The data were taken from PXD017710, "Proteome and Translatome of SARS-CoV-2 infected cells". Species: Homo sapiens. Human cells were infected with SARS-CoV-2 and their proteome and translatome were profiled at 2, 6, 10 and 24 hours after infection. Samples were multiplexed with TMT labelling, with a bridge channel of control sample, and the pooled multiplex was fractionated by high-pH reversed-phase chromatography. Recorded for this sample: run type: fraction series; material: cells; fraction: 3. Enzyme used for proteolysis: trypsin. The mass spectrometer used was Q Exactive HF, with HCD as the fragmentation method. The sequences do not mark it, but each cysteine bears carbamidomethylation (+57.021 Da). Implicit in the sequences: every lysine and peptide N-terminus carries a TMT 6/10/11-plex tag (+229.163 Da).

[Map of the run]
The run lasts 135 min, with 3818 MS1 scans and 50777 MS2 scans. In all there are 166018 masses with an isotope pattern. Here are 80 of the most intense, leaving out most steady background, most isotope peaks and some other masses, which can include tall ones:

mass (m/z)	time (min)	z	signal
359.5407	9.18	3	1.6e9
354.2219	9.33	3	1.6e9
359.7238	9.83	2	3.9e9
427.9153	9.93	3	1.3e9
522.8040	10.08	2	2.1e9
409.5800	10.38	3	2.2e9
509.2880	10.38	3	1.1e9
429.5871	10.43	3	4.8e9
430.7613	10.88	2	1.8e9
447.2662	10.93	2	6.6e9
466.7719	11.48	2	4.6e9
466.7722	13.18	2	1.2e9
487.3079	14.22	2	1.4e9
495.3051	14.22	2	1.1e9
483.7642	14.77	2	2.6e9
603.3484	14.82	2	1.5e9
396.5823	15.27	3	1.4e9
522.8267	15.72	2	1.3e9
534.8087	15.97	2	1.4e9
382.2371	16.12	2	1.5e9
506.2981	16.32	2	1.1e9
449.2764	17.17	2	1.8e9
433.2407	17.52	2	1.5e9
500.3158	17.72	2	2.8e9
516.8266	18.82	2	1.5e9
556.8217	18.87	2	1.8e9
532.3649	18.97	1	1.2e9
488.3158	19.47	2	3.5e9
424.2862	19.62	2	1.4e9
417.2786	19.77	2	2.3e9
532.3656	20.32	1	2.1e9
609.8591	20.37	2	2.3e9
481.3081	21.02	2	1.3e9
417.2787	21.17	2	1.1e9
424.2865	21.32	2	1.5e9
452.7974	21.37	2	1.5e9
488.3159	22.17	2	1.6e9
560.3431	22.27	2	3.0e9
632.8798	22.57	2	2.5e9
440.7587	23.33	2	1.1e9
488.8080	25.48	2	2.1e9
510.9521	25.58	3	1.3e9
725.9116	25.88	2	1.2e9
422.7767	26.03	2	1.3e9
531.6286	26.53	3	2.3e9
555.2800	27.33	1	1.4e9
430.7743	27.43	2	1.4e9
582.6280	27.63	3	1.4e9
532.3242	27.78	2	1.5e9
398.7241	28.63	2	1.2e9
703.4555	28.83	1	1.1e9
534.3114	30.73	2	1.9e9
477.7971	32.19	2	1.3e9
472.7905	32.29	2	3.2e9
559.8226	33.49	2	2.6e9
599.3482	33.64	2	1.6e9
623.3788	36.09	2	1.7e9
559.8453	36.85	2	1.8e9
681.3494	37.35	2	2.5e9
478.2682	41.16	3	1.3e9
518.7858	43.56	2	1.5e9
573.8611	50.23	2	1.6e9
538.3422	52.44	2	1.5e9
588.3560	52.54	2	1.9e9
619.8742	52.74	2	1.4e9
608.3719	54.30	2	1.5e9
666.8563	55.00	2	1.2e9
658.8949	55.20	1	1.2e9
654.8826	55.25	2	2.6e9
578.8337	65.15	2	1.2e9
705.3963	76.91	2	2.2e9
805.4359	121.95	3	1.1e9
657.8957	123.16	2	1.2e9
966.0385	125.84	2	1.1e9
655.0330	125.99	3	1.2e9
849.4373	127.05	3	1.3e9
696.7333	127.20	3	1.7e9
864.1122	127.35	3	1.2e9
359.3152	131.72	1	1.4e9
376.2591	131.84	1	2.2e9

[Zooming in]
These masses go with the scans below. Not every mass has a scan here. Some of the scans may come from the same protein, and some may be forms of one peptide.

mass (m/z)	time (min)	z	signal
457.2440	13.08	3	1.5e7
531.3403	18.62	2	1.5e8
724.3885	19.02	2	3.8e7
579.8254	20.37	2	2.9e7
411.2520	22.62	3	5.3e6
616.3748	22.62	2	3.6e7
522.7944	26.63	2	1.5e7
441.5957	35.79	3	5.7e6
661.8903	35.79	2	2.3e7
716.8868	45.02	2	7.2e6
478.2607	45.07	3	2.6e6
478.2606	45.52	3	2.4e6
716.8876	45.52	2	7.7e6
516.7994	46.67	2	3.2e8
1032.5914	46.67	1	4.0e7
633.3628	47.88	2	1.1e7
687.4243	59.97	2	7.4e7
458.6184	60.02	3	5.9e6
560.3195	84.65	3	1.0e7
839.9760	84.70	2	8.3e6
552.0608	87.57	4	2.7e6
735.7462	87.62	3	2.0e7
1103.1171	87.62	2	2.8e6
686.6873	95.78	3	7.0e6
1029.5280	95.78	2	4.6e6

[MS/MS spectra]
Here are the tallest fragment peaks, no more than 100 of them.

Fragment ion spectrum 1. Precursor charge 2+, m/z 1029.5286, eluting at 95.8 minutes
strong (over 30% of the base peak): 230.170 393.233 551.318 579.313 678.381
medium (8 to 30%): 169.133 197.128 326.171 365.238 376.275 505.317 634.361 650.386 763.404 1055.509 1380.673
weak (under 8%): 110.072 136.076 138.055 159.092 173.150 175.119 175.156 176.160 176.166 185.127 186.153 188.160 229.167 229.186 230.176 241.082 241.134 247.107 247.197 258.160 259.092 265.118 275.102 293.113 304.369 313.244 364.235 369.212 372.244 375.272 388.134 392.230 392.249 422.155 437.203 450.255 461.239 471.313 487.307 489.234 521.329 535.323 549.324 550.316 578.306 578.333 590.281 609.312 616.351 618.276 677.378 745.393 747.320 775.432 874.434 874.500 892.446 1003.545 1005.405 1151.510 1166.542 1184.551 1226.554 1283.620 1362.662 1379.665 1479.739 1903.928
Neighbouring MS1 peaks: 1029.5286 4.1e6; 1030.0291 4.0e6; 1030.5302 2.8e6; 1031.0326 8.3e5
Peak labels: 393.233: b1, 230.170: intact tag, 579.313: b2, 551.318: a2, 678.381: b3, 365.238: a1, 1380.673: y9, 376.275: y1, 650.386: a3, 505.317: y2, 763.404: y4, 169.133: internal VP-CO, 634.361: y3, 326.171: internal PVE, 1055.509: y6, 197.128: internal VP, 892.446: y5, 1184.551: y7, 136.076: imm. Y, 489.234: internal PVEY, 159.092: imm. W, 1003.545: b6, 1283.620: y8, 1362.662: y9-H2O, 618.276: internal PVEYE, 745.393: y4-H2O, 1166.542: y7-H2O, 874.434: y5-H2O, 1479.739: y10, 747.320: internal PVEYEE, 487.307: y2-H2O, 293.113: internal EY, 259.092: internal EE, 241.082: internal EE-H2O, 616.351: y3-H2O, 874.500: b5, 265.118: internal EY-CO, 422.155: internal EYE, 275.102: internal EY-H2O, 775.432: b4, 388.134: internal EEE
Peptide candidates:
* YWVPVEYEEEEK, 99%
Source protein: Protein flightless-1 homolog (FLII, Q13045)

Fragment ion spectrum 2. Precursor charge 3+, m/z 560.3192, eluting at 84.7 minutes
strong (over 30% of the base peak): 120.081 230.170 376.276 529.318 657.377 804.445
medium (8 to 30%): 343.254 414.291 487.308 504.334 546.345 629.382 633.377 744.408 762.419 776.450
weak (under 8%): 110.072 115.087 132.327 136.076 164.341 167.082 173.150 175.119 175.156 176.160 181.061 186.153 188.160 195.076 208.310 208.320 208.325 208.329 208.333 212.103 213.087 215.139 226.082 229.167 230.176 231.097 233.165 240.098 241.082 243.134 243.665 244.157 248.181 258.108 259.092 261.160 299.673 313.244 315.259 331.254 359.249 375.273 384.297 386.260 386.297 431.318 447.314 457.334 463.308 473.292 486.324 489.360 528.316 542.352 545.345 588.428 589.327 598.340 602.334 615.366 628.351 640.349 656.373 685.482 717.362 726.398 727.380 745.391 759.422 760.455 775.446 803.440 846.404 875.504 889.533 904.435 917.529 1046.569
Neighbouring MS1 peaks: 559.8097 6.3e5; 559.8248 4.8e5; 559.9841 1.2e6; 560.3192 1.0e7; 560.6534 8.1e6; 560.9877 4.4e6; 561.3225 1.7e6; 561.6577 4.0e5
Peak labels: 120.081: imm. F, 657.377: b4, 529.318: b3, 376.276: y1, 230.170: intact tag, 804.445: b5, 504.334: y2, 776.450: a5, 633.377: y3, 762.419: y4, 487.308: y2-NH3, 343.254: b1, 629.382: a4, 414.291: b2, 744.408: y4-H2O, 615.366: y3-H2O, 315.259: a1, 241.082: internal EE-H2O, 215.139: internal LE-CO, 243.134: internal LE, 875.504: y5, 233.165: internal FL-CO, 917.529: b6, 240.098: internal EQ-H2O, 486.324: y2-H2O, 244.157: y2-NH3++, 889.533: a6, 231.097: internal EE-CO, 386.297: a2, 359.249: y1-NH3, 259.092: internal EE, 640.349: b4-NH3, 1046.569: b7, 261.160: internal FL, 258.108: internal EQ, 745.391: y4-NH3
Peptide candidates:
* LADQFLEEQK, 99%
Source protein: Protein GOLM2 (GOLM2, Q6P4E1)

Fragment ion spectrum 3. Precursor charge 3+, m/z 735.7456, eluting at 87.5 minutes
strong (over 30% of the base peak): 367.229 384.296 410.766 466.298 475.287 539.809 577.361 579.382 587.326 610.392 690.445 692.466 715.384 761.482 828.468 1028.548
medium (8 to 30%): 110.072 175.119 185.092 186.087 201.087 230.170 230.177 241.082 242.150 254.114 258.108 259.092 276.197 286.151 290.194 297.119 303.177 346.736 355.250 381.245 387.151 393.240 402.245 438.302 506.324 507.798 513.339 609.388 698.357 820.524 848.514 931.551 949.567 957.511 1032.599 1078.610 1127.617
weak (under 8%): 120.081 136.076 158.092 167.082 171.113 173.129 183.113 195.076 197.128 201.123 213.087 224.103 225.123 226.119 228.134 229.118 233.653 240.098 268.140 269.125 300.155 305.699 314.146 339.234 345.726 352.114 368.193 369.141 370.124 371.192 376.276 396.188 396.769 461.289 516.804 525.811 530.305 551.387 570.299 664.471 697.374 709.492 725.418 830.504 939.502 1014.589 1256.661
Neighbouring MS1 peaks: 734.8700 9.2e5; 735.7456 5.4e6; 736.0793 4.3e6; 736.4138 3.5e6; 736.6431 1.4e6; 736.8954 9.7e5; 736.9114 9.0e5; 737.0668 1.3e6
Peak labels: 579.382: b3, 466.298: b2, 692.466: b4, 367.229: b1, 587.326: y5, 1028.548: y9, 475.287: b6++, 410.766: b5++, 539.809: b7++, 828.468: y7, 715.384: y6, 175.119: y1, 957.511: y8, 820.524: b5, 230.170: intact tag, 242.150: internal LQ, 1078.610: b7, 241.082: internal EE-H2O, 949.567: b6, 346.736: b4++, 290.194: b3++, 1127.617: y10, 286.151: y2-NH3, 186.087: internal QG, 258.108: internal QE, 698.357: y6-NH3, 110.072: imm. H, 303.177: y2, 201.087: internal AE, 259.092: internal EE, 387.151: internal QEE, 402.245: y3, 931.551: b6-H2O, 438.302: a2, 369.141: internal QEE-H2O, 201.123: internal EV-CO, 229.118: internal EV, 371.192: internal LQE, 664.471: a4, 530.305: y4, 339.234: a1, 314.146: internal QGQ, 233.653: b2++, 158.092: y1-NH3, 551.387: a3, 228.134: internal QV, 300.155: internal EVA, 171.113: internal VA, 1256.661: y11, 240.098: internal QE-H2O, 570.299: y5-NH3, 939.502: y8-H2O
Peptide candidates:
* HVLLQEEVAELQGQVQR, 99%
Source protein: Protein GOLM2 (GOLM2, Q6P4E1)

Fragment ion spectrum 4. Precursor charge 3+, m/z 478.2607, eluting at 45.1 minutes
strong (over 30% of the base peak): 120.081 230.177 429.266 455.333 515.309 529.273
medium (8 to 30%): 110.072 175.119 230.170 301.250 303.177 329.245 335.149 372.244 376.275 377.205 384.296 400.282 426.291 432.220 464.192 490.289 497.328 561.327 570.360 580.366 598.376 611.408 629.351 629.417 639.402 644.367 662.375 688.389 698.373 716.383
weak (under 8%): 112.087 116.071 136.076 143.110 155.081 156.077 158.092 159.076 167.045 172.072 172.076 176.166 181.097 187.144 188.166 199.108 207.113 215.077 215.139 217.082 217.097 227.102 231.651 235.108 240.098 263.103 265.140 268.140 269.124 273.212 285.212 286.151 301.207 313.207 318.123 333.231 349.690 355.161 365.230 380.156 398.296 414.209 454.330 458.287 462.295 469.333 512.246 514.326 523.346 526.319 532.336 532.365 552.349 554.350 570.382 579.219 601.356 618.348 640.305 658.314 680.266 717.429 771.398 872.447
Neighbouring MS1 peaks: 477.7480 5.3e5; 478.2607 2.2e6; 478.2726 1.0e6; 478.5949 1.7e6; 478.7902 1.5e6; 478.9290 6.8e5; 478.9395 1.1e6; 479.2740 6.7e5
Peak labels: 529.273: y4, 230.170: intact tag, 303.177: y2, 377.205: b1, 175.119: y1, 490.289: b2, 497.328: b3-CH4SO, 598.376: b4-CH4SO, 561.327: b3, 662.375: b4, 426.291: b2-CH4SO, 432.220: y3, 644.367: b4-H2O, 158.092: y1-NH3, 286.151: y2-NH3, 512.246: y4-NH3, 265.140: y4++, 355.161: internal PEQ, 658.314: y5, 640.305: y5-H2O, 462.295: a2, 112.087: imm. R-NH3, 771.398: y6, 414.209: y3-H2O, 872.447: y7
Peptide candidates:
* M[Oxidation]LATLEPEQR, 99%
Source protein: Delta-1-pyrroline-5-carboxylate synthase (ALDH18A1, P54886)

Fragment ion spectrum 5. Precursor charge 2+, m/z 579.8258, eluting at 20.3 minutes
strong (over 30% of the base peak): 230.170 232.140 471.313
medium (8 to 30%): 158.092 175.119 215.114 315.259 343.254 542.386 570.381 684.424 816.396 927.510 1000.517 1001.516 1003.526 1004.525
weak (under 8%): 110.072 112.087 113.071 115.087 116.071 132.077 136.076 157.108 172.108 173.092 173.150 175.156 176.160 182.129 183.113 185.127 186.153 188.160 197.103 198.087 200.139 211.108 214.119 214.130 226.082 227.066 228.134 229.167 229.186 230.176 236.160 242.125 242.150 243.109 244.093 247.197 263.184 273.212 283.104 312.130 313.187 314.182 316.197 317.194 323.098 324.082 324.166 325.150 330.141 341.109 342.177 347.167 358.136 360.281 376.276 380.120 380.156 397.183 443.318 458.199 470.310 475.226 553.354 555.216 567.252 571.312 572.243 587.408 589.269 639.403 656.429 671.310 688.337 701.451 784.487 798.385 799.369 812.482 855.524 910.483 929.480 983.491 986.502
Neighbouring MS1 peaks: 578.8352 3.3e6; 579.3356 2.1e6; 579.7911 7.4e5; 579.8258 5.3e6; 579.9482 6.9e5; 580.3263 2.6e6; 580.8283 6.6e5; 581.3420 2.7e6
Peak labels: 232.140: y2, 230.170: intact tag, 471.313: b2, 343.254: b1, 158.092: y1-NH3, 315.259: a1, 570.381: b3, 175.119: y1, 927.510: b6, 684.424: b4, 215.114: y2-NH3, 816.396: y7, 542.386: a3, 443.318: a2, 112.087: imm. R-NH3, 688.337: y6, 572.243: y5-NH3, 589.269: y5, 799.369: y7-NH3, 243.109: internal NQ, 330.141: y3-NH3, 812.482: b5, 910.483: b6-NH3, 656.429: a4, 798.385: y7-H2O, 347.167: y3, 358.136: internal NQD, 342.177: internal QVN, 475.226: y4, 784.487: a5, 200.139: internal QV-CO, 214.119: internal VN, 458.199: y4-NH3, 157.108: y1-H2O, 244.093: internal QD, 228.134: internal QV, 214.130: y2-H2O, 571.312: parent-NH3++, 553.354: b3-NH3, 671.310: y6-NH3
Peptide candidates:
* LQVNQDGR, 99%
Source protein: 1-phosphatidylinositol 4,5-bisphosphate phosphodiesterase beta-3 (PLCB3, Q01970)

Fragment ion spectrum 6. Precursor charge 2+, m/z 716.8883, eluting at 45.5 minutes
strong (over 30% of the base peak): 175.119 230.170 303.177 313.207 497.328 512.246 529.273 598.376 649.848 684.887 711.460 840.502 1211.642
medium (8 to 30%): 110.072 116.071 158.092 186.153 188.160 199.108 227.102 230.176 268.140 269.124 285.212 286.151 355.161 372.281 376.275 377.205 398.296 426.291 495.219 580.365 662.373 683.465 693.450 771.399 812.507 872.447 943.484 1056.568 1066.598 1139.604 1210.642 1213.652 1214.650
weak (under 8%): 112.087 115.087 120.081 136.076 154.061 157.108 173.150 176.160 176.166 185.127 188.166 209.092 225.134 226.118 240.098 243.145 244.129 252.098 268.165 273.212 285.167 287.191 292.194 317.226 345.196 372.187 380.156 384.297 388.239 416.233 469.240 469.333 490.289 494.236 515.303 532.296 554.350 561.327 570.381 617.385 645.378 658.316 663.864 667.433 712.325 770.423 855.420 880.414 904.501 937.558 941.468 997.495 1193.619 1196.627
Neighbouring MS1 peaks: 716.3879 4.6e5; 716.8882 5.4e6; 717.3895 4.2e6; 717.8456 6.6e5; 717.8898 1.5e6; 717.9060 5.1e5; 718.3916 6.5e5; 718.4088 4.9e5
Same neutral mass as scan 4, in a different charge state and at about the same time. The peaks in common include scan 4's b3, b4, y1, y2, y4, y5, y6 and y7.
Peak labels: 529.273: y4, 230.170: intact tag, 684.887: parent-CH4SO++, 303.177: y2, 840.502: b6-CH4SO, 175.119: y1, 598.376: b4-CH4SO, 512.246: y4-NH3, 497.328: b3-CH4SO, 711.460: b5-CH4SO, 943.484: y8, 1056.568: y9, 426.291: b2-CH4SO, 286.151: y2-NH3, 355.161: internal PEQ, 771.399: y6, 377.205: b1, 872.447: y7, 158.092: y1-NH3, 1066.598: b8-CH4SO, 662.373: b4, 112.087: imm. R-NH3, 904.501: b6, 285.167: y2-H2O, 561.327: b3, 855.420: y7-NH3, 658.316: y5, 490.289: b2, 157.108: y1-H2O, 937.558: b7-CH4SO
Peptide candidates:
* M[Oxidation]LATLEPEQR, 99%
Source protein: Delta-1-pyrroline-5-carboxylate synthase (ALDH18A1, P54886)

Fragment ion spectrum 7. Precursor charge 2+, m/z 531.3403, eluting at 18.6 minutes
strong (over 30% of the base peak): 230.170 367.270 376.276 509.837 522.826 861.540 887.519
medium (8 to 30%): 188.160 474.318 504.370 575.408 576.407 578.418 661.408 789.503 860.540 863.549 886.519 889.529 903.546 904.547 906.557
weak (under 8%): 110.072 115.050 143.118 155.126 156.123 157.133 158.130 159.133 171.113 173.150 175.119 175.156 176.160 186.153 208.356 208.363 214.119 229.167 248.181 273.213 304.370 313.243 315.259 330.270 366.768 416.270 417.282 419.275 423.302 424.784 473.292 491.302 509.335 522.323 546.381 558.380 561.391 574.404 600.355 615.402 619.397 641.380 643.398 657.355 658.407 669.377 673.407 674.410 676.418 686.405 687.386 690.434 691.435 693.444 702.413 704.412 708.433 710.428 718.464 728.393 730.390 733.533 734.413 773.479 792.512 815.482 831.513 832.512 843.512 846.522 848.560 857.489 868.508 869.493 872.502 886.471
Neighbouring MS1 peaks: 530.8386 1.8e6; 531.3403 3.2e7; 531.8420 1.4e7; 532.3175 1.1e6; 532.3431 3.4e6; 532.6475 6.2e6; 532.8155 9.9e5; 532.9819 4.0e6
Peak labels: nothing assigned
Peptide candidates: not identified

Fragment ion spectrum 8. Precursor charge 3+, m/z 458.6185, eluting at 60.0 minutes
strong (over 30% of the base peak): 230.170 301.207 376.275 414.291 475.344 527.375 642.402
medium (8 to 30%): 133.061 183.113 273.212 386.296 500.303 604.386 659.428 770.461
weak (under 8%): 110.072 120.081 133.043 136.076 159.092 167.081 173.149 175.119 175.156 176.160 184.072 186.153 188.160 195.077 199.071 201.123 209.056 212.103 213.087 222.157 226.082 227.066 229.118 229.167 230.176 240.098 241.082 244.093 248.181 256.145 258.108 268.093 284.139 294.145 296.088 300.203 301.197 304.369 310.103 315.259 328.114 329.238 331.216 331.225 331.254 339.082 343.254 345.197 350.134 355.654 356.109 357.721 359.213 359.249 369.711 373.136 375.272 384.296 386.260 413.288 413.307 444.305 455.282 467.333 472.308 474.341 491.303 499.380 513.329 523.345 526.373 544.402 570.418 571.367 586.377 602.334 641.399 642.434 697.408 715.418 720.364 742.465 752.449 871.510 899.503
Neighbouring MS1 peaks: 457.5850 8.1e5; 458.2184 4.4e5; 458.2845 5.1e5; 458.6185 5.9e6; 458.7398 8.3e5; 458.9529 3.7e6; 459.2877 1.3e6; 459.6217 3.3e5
Peak labels: 376.275: y1, 414.291: b2, 475.344: y2, 301.207: b1, 642.402: b4, 230.170: intact tag, 527.375: b3, 386.296: a2, 273.212: a1, 770.461: b5, 604.386: y3, 499.380: a3, 586.377: y3-H2O, 244.093: internal DQ, 715.418: y4-NH3, 742.465: a5, 229.118: internal ID, 899.503: b6, 357.721: y4-H2O++, 240.098: internal QE-H2O, 201.123: internal ID-CO, 871.510: a6, 359.249: y1-NH3, 258.108: internal QE, 752.449: b5-H2O, 373.136: internal DQE
Peptide candidates:
* ALIDQEVK, 99%
Source protein: Acyl-protein thioesterase 1 (LYPLA1, O75608)

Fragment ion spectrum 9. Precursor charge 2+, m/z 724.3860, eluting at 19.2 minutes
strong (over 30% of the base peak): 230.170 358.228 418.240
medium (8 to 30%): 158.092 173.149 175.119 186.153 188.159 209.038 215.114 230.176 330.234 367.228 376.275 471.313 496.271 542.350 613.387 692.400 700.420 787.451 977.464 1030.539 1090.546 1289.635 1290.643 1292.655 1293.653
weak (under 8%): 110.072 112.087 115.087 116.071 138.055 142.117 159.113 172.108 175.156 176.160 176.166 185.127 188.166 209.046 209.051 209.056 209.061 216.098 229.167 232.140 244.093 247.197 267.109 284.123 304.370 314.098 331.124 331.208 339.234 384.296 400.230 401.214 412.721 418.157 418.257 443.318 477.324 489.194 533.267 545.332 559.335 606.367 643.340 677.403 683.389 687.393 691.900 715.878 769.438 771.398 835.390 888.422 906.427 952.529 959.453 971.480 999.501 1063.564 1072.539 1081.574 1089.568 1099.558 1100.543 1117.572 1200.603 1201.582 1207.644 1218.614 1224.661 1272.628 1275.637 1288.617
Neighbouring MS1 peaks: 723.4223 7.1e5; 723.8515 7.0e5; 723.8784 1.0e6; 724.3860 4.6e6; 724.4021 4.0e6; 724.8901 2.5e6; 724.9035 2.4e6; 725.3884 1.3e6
Peak labels: 230.170: intact tag, 418.240: y4, 358.228: b1, 542.350: b3, 330.234: a1, 471.313: b2, 175.119: y1, 1090.546: y11, 977.464: y10, 613.387: b4, 700.420: b5, 158.092: y1-NH3, 215.114: y2-NH3, 1030.539: b8, 787.451: b6, 906.427: y9, 185.127: internal IA, 835.390: y8, 443.318: a2, 331.208: y3, 112.087: imm. R-NH3, 888.422: y9-H2O, 1117.572: b9, 244.093: internal QD, 232.140: y2, 533.267: y5, 331.124: internal SQD, 683.389: b5-NH3, 1072.539: y11-H2O, 401.214: y4-NH3, 216.098: internal SQ, 959.453: y10-H2O, 1099.558: b9-H2O, 418.157: internal SSQD, 1100.543: b9-NH3, 1089.568: a9, 715.878: parent-NH3++, 400.230: y4-H2O, 769.438: b6-H2O
Peptide candidates:
* QIAASSQDSVGR, 90%
Source protein: Delta-1-pyrroline-5-carboxylate synthase (ALDH18A1, P54886)
Likely also present: HEFQAETK, 2+, precursor 724.40. Ions: 376.275: y1, 477.324: y2, 496.271: b2, 606.367: y3, 643.340: b3, 677.403: y4, 771.398: b4, 952.529: y6, 971.480: b6, 1081.574: y7

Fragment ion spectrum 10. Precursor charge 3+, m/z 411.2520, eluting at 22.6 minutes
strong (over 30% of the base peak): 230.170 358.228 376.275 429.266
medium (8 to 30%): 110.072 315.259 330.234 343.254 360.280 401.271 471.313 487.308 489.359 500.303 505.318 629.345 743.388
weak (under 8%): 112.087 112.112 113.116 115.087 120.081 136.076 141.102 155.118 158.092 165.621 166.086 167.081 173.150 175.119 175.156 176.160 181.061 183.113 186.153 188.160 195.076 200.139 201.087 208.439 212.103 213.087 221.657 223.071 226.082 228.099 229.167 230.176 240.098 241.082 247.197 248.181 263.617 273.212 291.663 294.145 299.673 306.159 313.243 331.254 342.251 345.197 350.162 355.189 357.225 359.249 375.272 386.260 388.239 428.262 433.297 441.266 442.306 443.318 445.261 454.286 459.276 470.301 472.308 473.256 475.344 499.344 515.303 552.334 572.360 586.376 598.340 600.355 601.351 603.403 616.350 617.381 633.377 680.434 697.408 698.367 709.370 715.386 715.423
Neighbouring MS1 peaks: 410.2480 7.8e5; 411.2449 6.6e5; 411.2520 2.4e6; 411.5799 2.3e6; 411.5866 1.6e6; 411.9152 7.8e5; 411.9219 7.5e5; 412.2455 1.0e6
Peak labels: 376.275: y1, 230.170: intact tag, 429.266: b2, 358.228: b1, 500.303: b3, 629.345: b4, 330.234: a1, 743.388: b5, 401.271: a2, 489.359: y2, 472.308: a3, 586.376: y3-NH3, 601.351: a4, 603.403: y3, 715.423: y4-NH3, 359.249: y1-NH3, 201.087: internal AE
Peptide candidates:
* QAAENIK, 98%
Source protein: Acyl-protein thioesterase 1 (LYPLA1, O75608)

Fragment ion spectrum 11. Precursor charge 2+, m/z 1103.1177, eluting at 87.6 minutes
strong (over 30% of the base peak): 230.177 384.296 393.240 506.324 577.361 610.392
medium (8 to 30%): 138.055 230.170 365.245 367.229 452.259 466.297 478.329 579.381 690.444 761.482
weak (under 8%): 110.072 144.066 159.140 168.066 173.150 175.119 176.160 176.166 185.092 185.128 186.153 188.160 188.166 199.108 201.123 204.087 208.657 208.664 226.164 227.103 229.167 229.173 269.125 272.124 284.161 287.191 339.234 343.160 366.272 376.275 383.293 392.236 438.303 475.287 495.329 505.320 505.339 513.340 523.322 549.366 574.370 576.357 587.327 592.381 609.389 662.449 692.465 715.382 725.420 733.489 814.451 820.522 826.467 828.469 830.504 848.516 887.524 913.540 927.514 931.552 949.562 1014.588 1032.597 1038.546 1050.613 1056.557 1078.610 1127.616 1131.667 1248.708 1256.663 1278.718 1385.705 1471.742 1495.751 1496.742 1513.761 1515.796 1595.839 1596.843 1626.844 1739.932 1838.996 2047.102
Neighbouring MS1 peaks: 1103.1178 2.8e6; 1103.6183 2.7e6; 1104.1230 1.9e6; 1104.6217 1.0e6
The same neutral mass as scan 3, in a different charge state and at about the same time. The peaks in common include scan 3's b6, b7, y1, y5, y6, y7, y10 and y11.
Peak labels: 230.170: intact tag, 367.229: b1, 466.297: b2, 579.381: b3, 339.234: a1, 931.552: b6-H2O, 438.303: a2, 692.465: b4, 1513.761: y13, 1626.844: y14, 1127.616: y10, 175.119: y1, 1739.932: y15, 820.522: b5, 828.469: y7, 1838.996: y16, 1078.610: b7, 110.072: imm. H, 1256.663: y11, 1385.705: y12, 1496.742: y13-NH3, 949.562: b6, 1050.613: a7, 715.382: y6, 587.327: y5, 1495.751: y13-H2O, 1248.708: b9
Peptide candidates:
* HVLLQEEVAELQGQVQR, 90%
Source protein: Protein GOLM2 (GOLM2, Q6P4E1)

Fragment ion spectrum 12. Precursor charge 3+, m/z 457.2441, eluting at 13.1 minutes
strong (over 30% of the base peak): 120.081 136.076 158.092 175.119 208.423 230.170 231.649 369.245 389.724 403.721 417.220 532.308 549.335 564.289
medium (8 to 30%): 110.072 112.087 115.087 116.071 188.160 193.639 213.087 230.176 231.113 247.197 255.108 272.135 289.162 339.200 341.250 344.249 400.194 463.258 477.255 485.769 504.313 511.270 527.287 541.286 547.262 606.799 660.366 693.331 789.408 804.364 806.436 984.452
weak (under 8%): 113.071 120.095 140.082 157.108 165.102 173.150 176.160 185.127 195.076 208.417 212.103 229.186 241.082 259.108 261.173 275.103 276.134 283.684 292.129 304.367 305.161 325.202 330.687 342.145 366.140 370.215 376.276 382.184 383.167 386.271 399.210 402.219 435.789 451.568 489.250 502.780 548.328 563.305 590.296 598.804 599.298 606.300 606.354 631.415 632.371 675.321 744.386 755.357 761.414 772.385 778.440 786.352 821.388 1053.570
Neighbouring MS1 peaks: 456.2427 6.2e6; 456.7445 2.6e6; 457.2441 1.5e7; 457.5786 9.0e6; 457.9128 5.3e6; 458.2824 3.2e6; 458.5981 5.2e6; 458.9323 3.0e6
Peak labels: 120.081: imm. F, 175.119: y1, 136.076: imm. Y, 230.170: intact tag, 532.308: b2-NH3, 564.289: y4, 403.721: b4++, 549.335: b2, 158.092: y1-NH3, 417.220: y3, 112.087: imm. R-NH3, 660.366: b3-NH3, 693.331: y5, 789.408: b4-NH3, 272.135: y2-NH3, 193.639: b1++, 400.194: y3-NH3, 289.162: y2, 477.255: b5++, 541.286: b6++, 806.436: b4, 339.200: b3++, 804.364: y6-NH3, 984.452: y7, 547.262: y4-NH3, 675.321: y5-H2O, 276.134: internal FQ, 821.388: y6, 157.108: y1-H2O, 330.687: b3-NH3++, 292.129: internal YQ, 451.568: parent-NH3+++, 386.271: b1, 778.440: a4, 399.210: y3-H2O
Peptide candidates:
* RYQEFQNR, 99%
Source protein: 1-phosphatidylinositol 4,5-bisphosphate phosphodiesterase beta-3 (PLCB3, Q01970)

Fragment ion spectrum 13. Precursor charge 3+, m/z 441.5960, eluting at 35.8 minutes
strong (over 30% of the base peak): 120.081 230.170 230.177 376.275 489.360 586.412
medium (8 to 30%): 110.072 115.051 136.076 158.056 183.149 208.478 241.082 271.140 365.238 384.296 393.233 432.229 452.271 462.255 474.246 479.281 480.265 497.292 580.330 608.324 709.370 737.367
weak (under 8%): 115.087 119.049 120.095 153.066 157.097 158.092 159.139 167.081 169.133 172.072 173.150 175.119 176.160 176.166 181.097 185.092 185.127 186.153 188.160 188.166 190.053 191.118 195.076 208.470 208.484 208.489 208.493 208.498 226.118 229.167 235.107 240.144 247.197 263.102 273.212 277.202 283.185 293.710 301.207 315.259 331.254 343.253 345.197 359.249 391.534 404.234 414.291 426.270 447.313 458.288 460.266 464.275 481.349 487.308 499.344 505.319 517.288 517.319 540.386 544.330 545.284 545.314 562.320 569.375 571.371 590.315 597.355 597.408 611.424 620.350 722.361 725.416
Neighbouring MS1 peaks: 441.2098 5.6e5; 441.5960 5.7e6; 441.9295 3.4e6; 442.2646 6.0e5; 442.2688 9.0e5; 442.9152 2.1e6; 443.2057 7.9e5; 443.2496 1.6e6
Peak labels: 376.275: y1, 230.170: intact tag, 489.360: y2, 586.412: y3, 480.265: b2, 608.324: b3, 393.233: b1, 136.076: imm. Y, 737.367: b4, 462.255: b2-H2O, 580.330: a3, 365.238: a1, 452.271: a2, 709.370: a4, 590.315: b3-H2O, 359.249: y1-NH3, 293.710: y3++
Peptide candidates:
* YSQEPIK, 99%
Source protein: U3 small nucleolar RNA-associated protein 15 homolog (UTP15, Q8TED0)

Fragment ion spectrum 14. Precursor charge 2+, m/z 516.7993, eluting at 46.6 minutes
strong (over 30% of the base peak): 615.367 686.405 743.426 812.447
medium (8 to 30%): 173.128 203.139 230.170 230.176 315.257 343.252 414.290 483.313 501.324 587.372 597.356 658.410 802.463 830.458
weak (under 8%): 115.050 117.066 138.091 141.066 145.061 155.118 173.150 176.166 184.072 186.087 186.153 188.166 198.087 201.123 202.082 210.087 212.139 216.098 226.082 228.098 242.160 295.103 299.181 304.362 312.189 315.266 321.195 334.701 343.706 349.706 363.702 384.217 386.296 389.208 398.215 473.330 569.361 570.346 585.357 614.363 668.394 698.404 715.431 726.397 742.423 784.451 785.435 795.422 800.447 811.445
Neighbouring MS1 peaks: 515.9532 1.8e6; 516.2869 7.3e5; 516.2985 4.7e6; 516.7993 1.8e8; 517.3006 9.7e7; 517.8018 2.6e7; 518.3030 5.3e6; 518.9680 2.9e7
Peak labels: 615.367: b4, 743.426: b6, 812.447: b7-H2O, 686.405: b5, 414.290: b2, 501.324: b3, 230.170: intact tag, 343.252: b1, 802.463: a7, 173.128: internal SI-CO, 830.458: b7, 597.356: b4-H2O, 587.372: a4, 315.257: a1, 483.313: b3-H2O, 658.410: a5, 203.139: y2, 198.087: internal AGS-H2O, 726.397: b6-NH3, 145.061: internal GS, 184.072: internal SN-H2O, 715.431: a6, 473.330: a3, 201.123: internal SI, 386.296: a2, 202.082: internal SN, 668.394: b5-H2O, 186.087: internal NA, 216.098: internal AGS, 117.066: internal GS-CO
Peptide candidates:
* IASNAGSIA, 99%
Source protein: Large ribosomal subunit protein uL14 (RPL23, P62829)

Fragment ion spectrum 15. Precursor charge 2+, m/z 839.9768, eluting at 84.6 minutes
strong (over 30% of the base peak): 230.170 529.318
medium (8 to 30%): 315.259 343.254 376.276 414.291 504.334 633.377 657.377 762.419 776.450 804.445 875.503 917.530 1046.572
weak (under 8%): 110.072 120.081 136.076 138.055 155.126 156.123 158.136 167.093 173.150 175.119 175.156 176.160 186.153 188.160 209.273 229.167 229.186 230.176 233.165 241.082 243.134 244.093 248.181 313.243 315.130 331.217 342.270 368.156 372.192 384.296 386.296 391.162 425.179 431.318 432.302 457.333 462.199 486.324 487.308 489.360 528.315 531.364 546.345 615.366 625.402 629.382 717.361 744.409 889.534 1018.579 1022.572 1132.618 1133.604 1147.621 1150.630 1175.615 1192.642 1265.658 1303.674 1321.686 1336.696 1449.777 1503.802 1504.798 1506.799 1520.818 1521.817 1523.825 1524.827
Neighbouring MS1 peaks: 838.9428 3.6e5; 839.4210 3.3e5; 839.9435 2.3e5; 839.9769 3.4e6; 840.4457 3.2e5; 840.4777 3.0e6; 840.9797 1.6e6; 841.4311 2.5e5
Same neutral mass as scan 2, in a different charge state and at about the same time. Recurring here: scan 2's b5, b6, b7, y1, y2, y3, y4 and y5.
Peak labels: 230.170: intact tag, 529.318: b3, 343.254: b1, 657.377: b4, 376.276: y1, 315.259: a1, 804.445: b5, 504.334: y2, 633.377: y3, 414.291: b2, 762.419: y4, 776.450: a5, 917.530: b6, 1046.572: b7, 875.503: y5, 1022.572: y6, 1175.615: b8, 629.382: a4, 1150.630: y7, 1133.604: y7-NH3, 487.308: y2-NH3, 120.081: imm. F, 1336.696: y9, 386.296: a2, 615.366: y3-H2O, 889.534: a6, 744.409: y4-H2O, 244.093: internal DQ, 315.130: internal ADQ, 1265.658: y8, 1303.674: b9, 1018.579: a7, 391.162: internal DQF, 243.134: internal LE, 486.324: y2-H2O, 1132.618: y7-H2O, 462.199: internal ADQF, 1147.621: a8
Peptide candidates:
* LADQFLEEQK, 99%
Source protein: Protein GOLM2 (GOLM2, Q6P4E1)

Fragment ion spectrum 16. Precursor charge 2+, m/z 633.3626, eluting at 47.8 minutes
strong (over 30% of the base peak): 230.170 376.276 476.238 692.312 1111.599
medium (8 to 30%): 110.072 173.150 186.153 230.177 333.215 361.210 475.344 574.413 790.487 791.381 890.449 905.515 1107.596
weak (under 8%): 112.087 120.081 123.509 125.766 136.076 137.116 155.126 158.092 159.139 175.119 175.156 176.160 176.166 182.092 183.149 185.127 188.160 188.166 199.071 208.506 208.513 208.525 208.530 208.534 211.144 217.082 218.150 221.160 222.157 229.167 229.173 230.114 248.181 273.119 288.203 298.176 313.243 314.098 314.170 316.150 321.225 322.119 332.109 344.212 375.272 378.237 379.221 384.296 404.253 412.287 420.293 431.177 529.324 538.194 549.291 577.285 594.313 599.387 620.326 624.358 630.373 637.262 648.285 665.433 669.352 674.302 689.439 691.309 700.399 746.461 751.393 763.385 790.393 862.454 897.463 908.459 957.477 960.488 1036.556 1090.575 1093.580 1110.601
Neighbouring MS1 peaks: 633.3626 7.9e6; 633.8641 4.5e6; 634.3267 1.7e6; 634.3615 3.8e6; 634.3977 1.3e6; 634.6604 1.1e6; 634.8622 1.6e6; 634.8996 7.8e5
Peak labels: 230.170: intact tag, 692.312: b4, 376.276: y1, 476.238: b2, 791.381: b5, 574.413: y3, 475.344: y2, 790.487: y5, 890.449: b6, 361.210: b1, 333.215: a1, 905.515: y6, 689.439: y4, 763.385: a5, 577.285: b3, 862.454: a6, 332.109: internal DTD, 674.302: b4-H2O, 549.291: a3, 314.170: internal DVV, 316.150: internal TDV, 199.071: internal DT-H2O, 217.082: internal DT, 431.177: internal DTDV, 314.098: internal DTD-H2O, 624.358: parent-H2O++
Peptide candidates:
* MDTDVVK, 99%
Source protein: Ubiquitin-conjugating enzyme E2 H (UBE2H, P62256)

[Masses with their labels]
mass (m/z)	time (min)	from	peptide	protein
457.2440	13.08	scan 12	RYQEFQNR	PLCB3
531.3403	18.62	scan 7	unknown	-
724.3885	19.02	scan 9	QIAASSQDSVGR	ALDH18A1
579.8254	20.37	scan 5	LQVNQDGR	PLCB3
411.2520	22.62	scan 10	QAAENIK	LYPLA1
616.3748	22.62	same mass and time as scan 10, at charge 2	QAAENIK	LYPLA1
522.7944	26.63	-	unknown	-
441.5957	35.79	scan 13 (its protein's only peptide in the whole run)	YSQEPIK	UTP15 (rests on one peptide)
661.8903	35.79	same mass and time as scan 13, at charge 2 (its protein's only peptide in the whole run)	YSQEPIK	UTP15 (rests on one peptide)
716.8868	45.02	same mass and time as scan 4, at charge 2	M[Oxidation]LATLEPEQR	ALDH18A1
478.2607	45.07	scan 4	M[Oxidation]LATLEPEQR	ALDH18A1
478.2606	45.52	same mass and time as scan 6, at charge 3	M[Oxidation]LATLEPEQR	ALDH18A1
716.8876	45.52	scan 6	M[Oxidation]LATLEPEQR	ALDH18A1
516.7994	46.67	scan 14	IASNAGSIA	RPL23
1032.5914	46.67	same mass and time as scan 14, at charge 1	IASNAGSIA	RPL23
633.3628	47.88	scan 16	MDTDVVK	UBE2H
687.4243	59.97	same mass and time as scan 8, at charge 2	ALIDQEVK	LYPLA1
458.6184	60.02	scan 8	ALIDQEVK	LYPLA1
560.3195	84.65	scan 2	LADQFLEEQK	GOLM2
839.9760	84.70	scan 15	LADQFLEEQK	GOLM2
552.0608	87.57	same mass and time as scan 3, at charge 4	HVLLQEEVAELQGQVQR	GOLM2
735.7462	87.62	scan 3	HVLLQEEVAELQGQVQR	GOLM2
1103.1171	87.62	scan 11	HVLLQEEVAELQGQVQR	GOLM2
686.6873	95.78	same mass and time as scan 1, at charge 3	YWVPVEYEEEEK	FLII
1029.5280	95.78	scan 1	YWVPVEYEEEEK	FLII

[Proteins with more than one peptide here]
- Scans 2, 3, 11 and 15: 2 peptides of Protein GOLM2 (GOLM2, Q6P4E1). These scans cover residues 39-55 and 183-192 of its 436 residues.
- Scans 4, 6 and 9: 2 peptides of Delta-1-pyrroline-5-carboxylate synthase (ALDH18A1, P54886). These scans cover residues 376-385 and 442-453 of its 795 residues.
- Scans 5 and 12: 2 peptides of 1-phosphatidylinositol 4,5-bisphosphate phosphodiesterase beta-3 (PLCB3, Q01970). These scans cover residues 162-169 and 1030-1037 of its 1234 residues.
- Scans 8 and 10: 2 peptides of Acyl-protein thioesterase 1 (LYPLA1, O75608). These scans cover residues 91-105 of its 230 residues.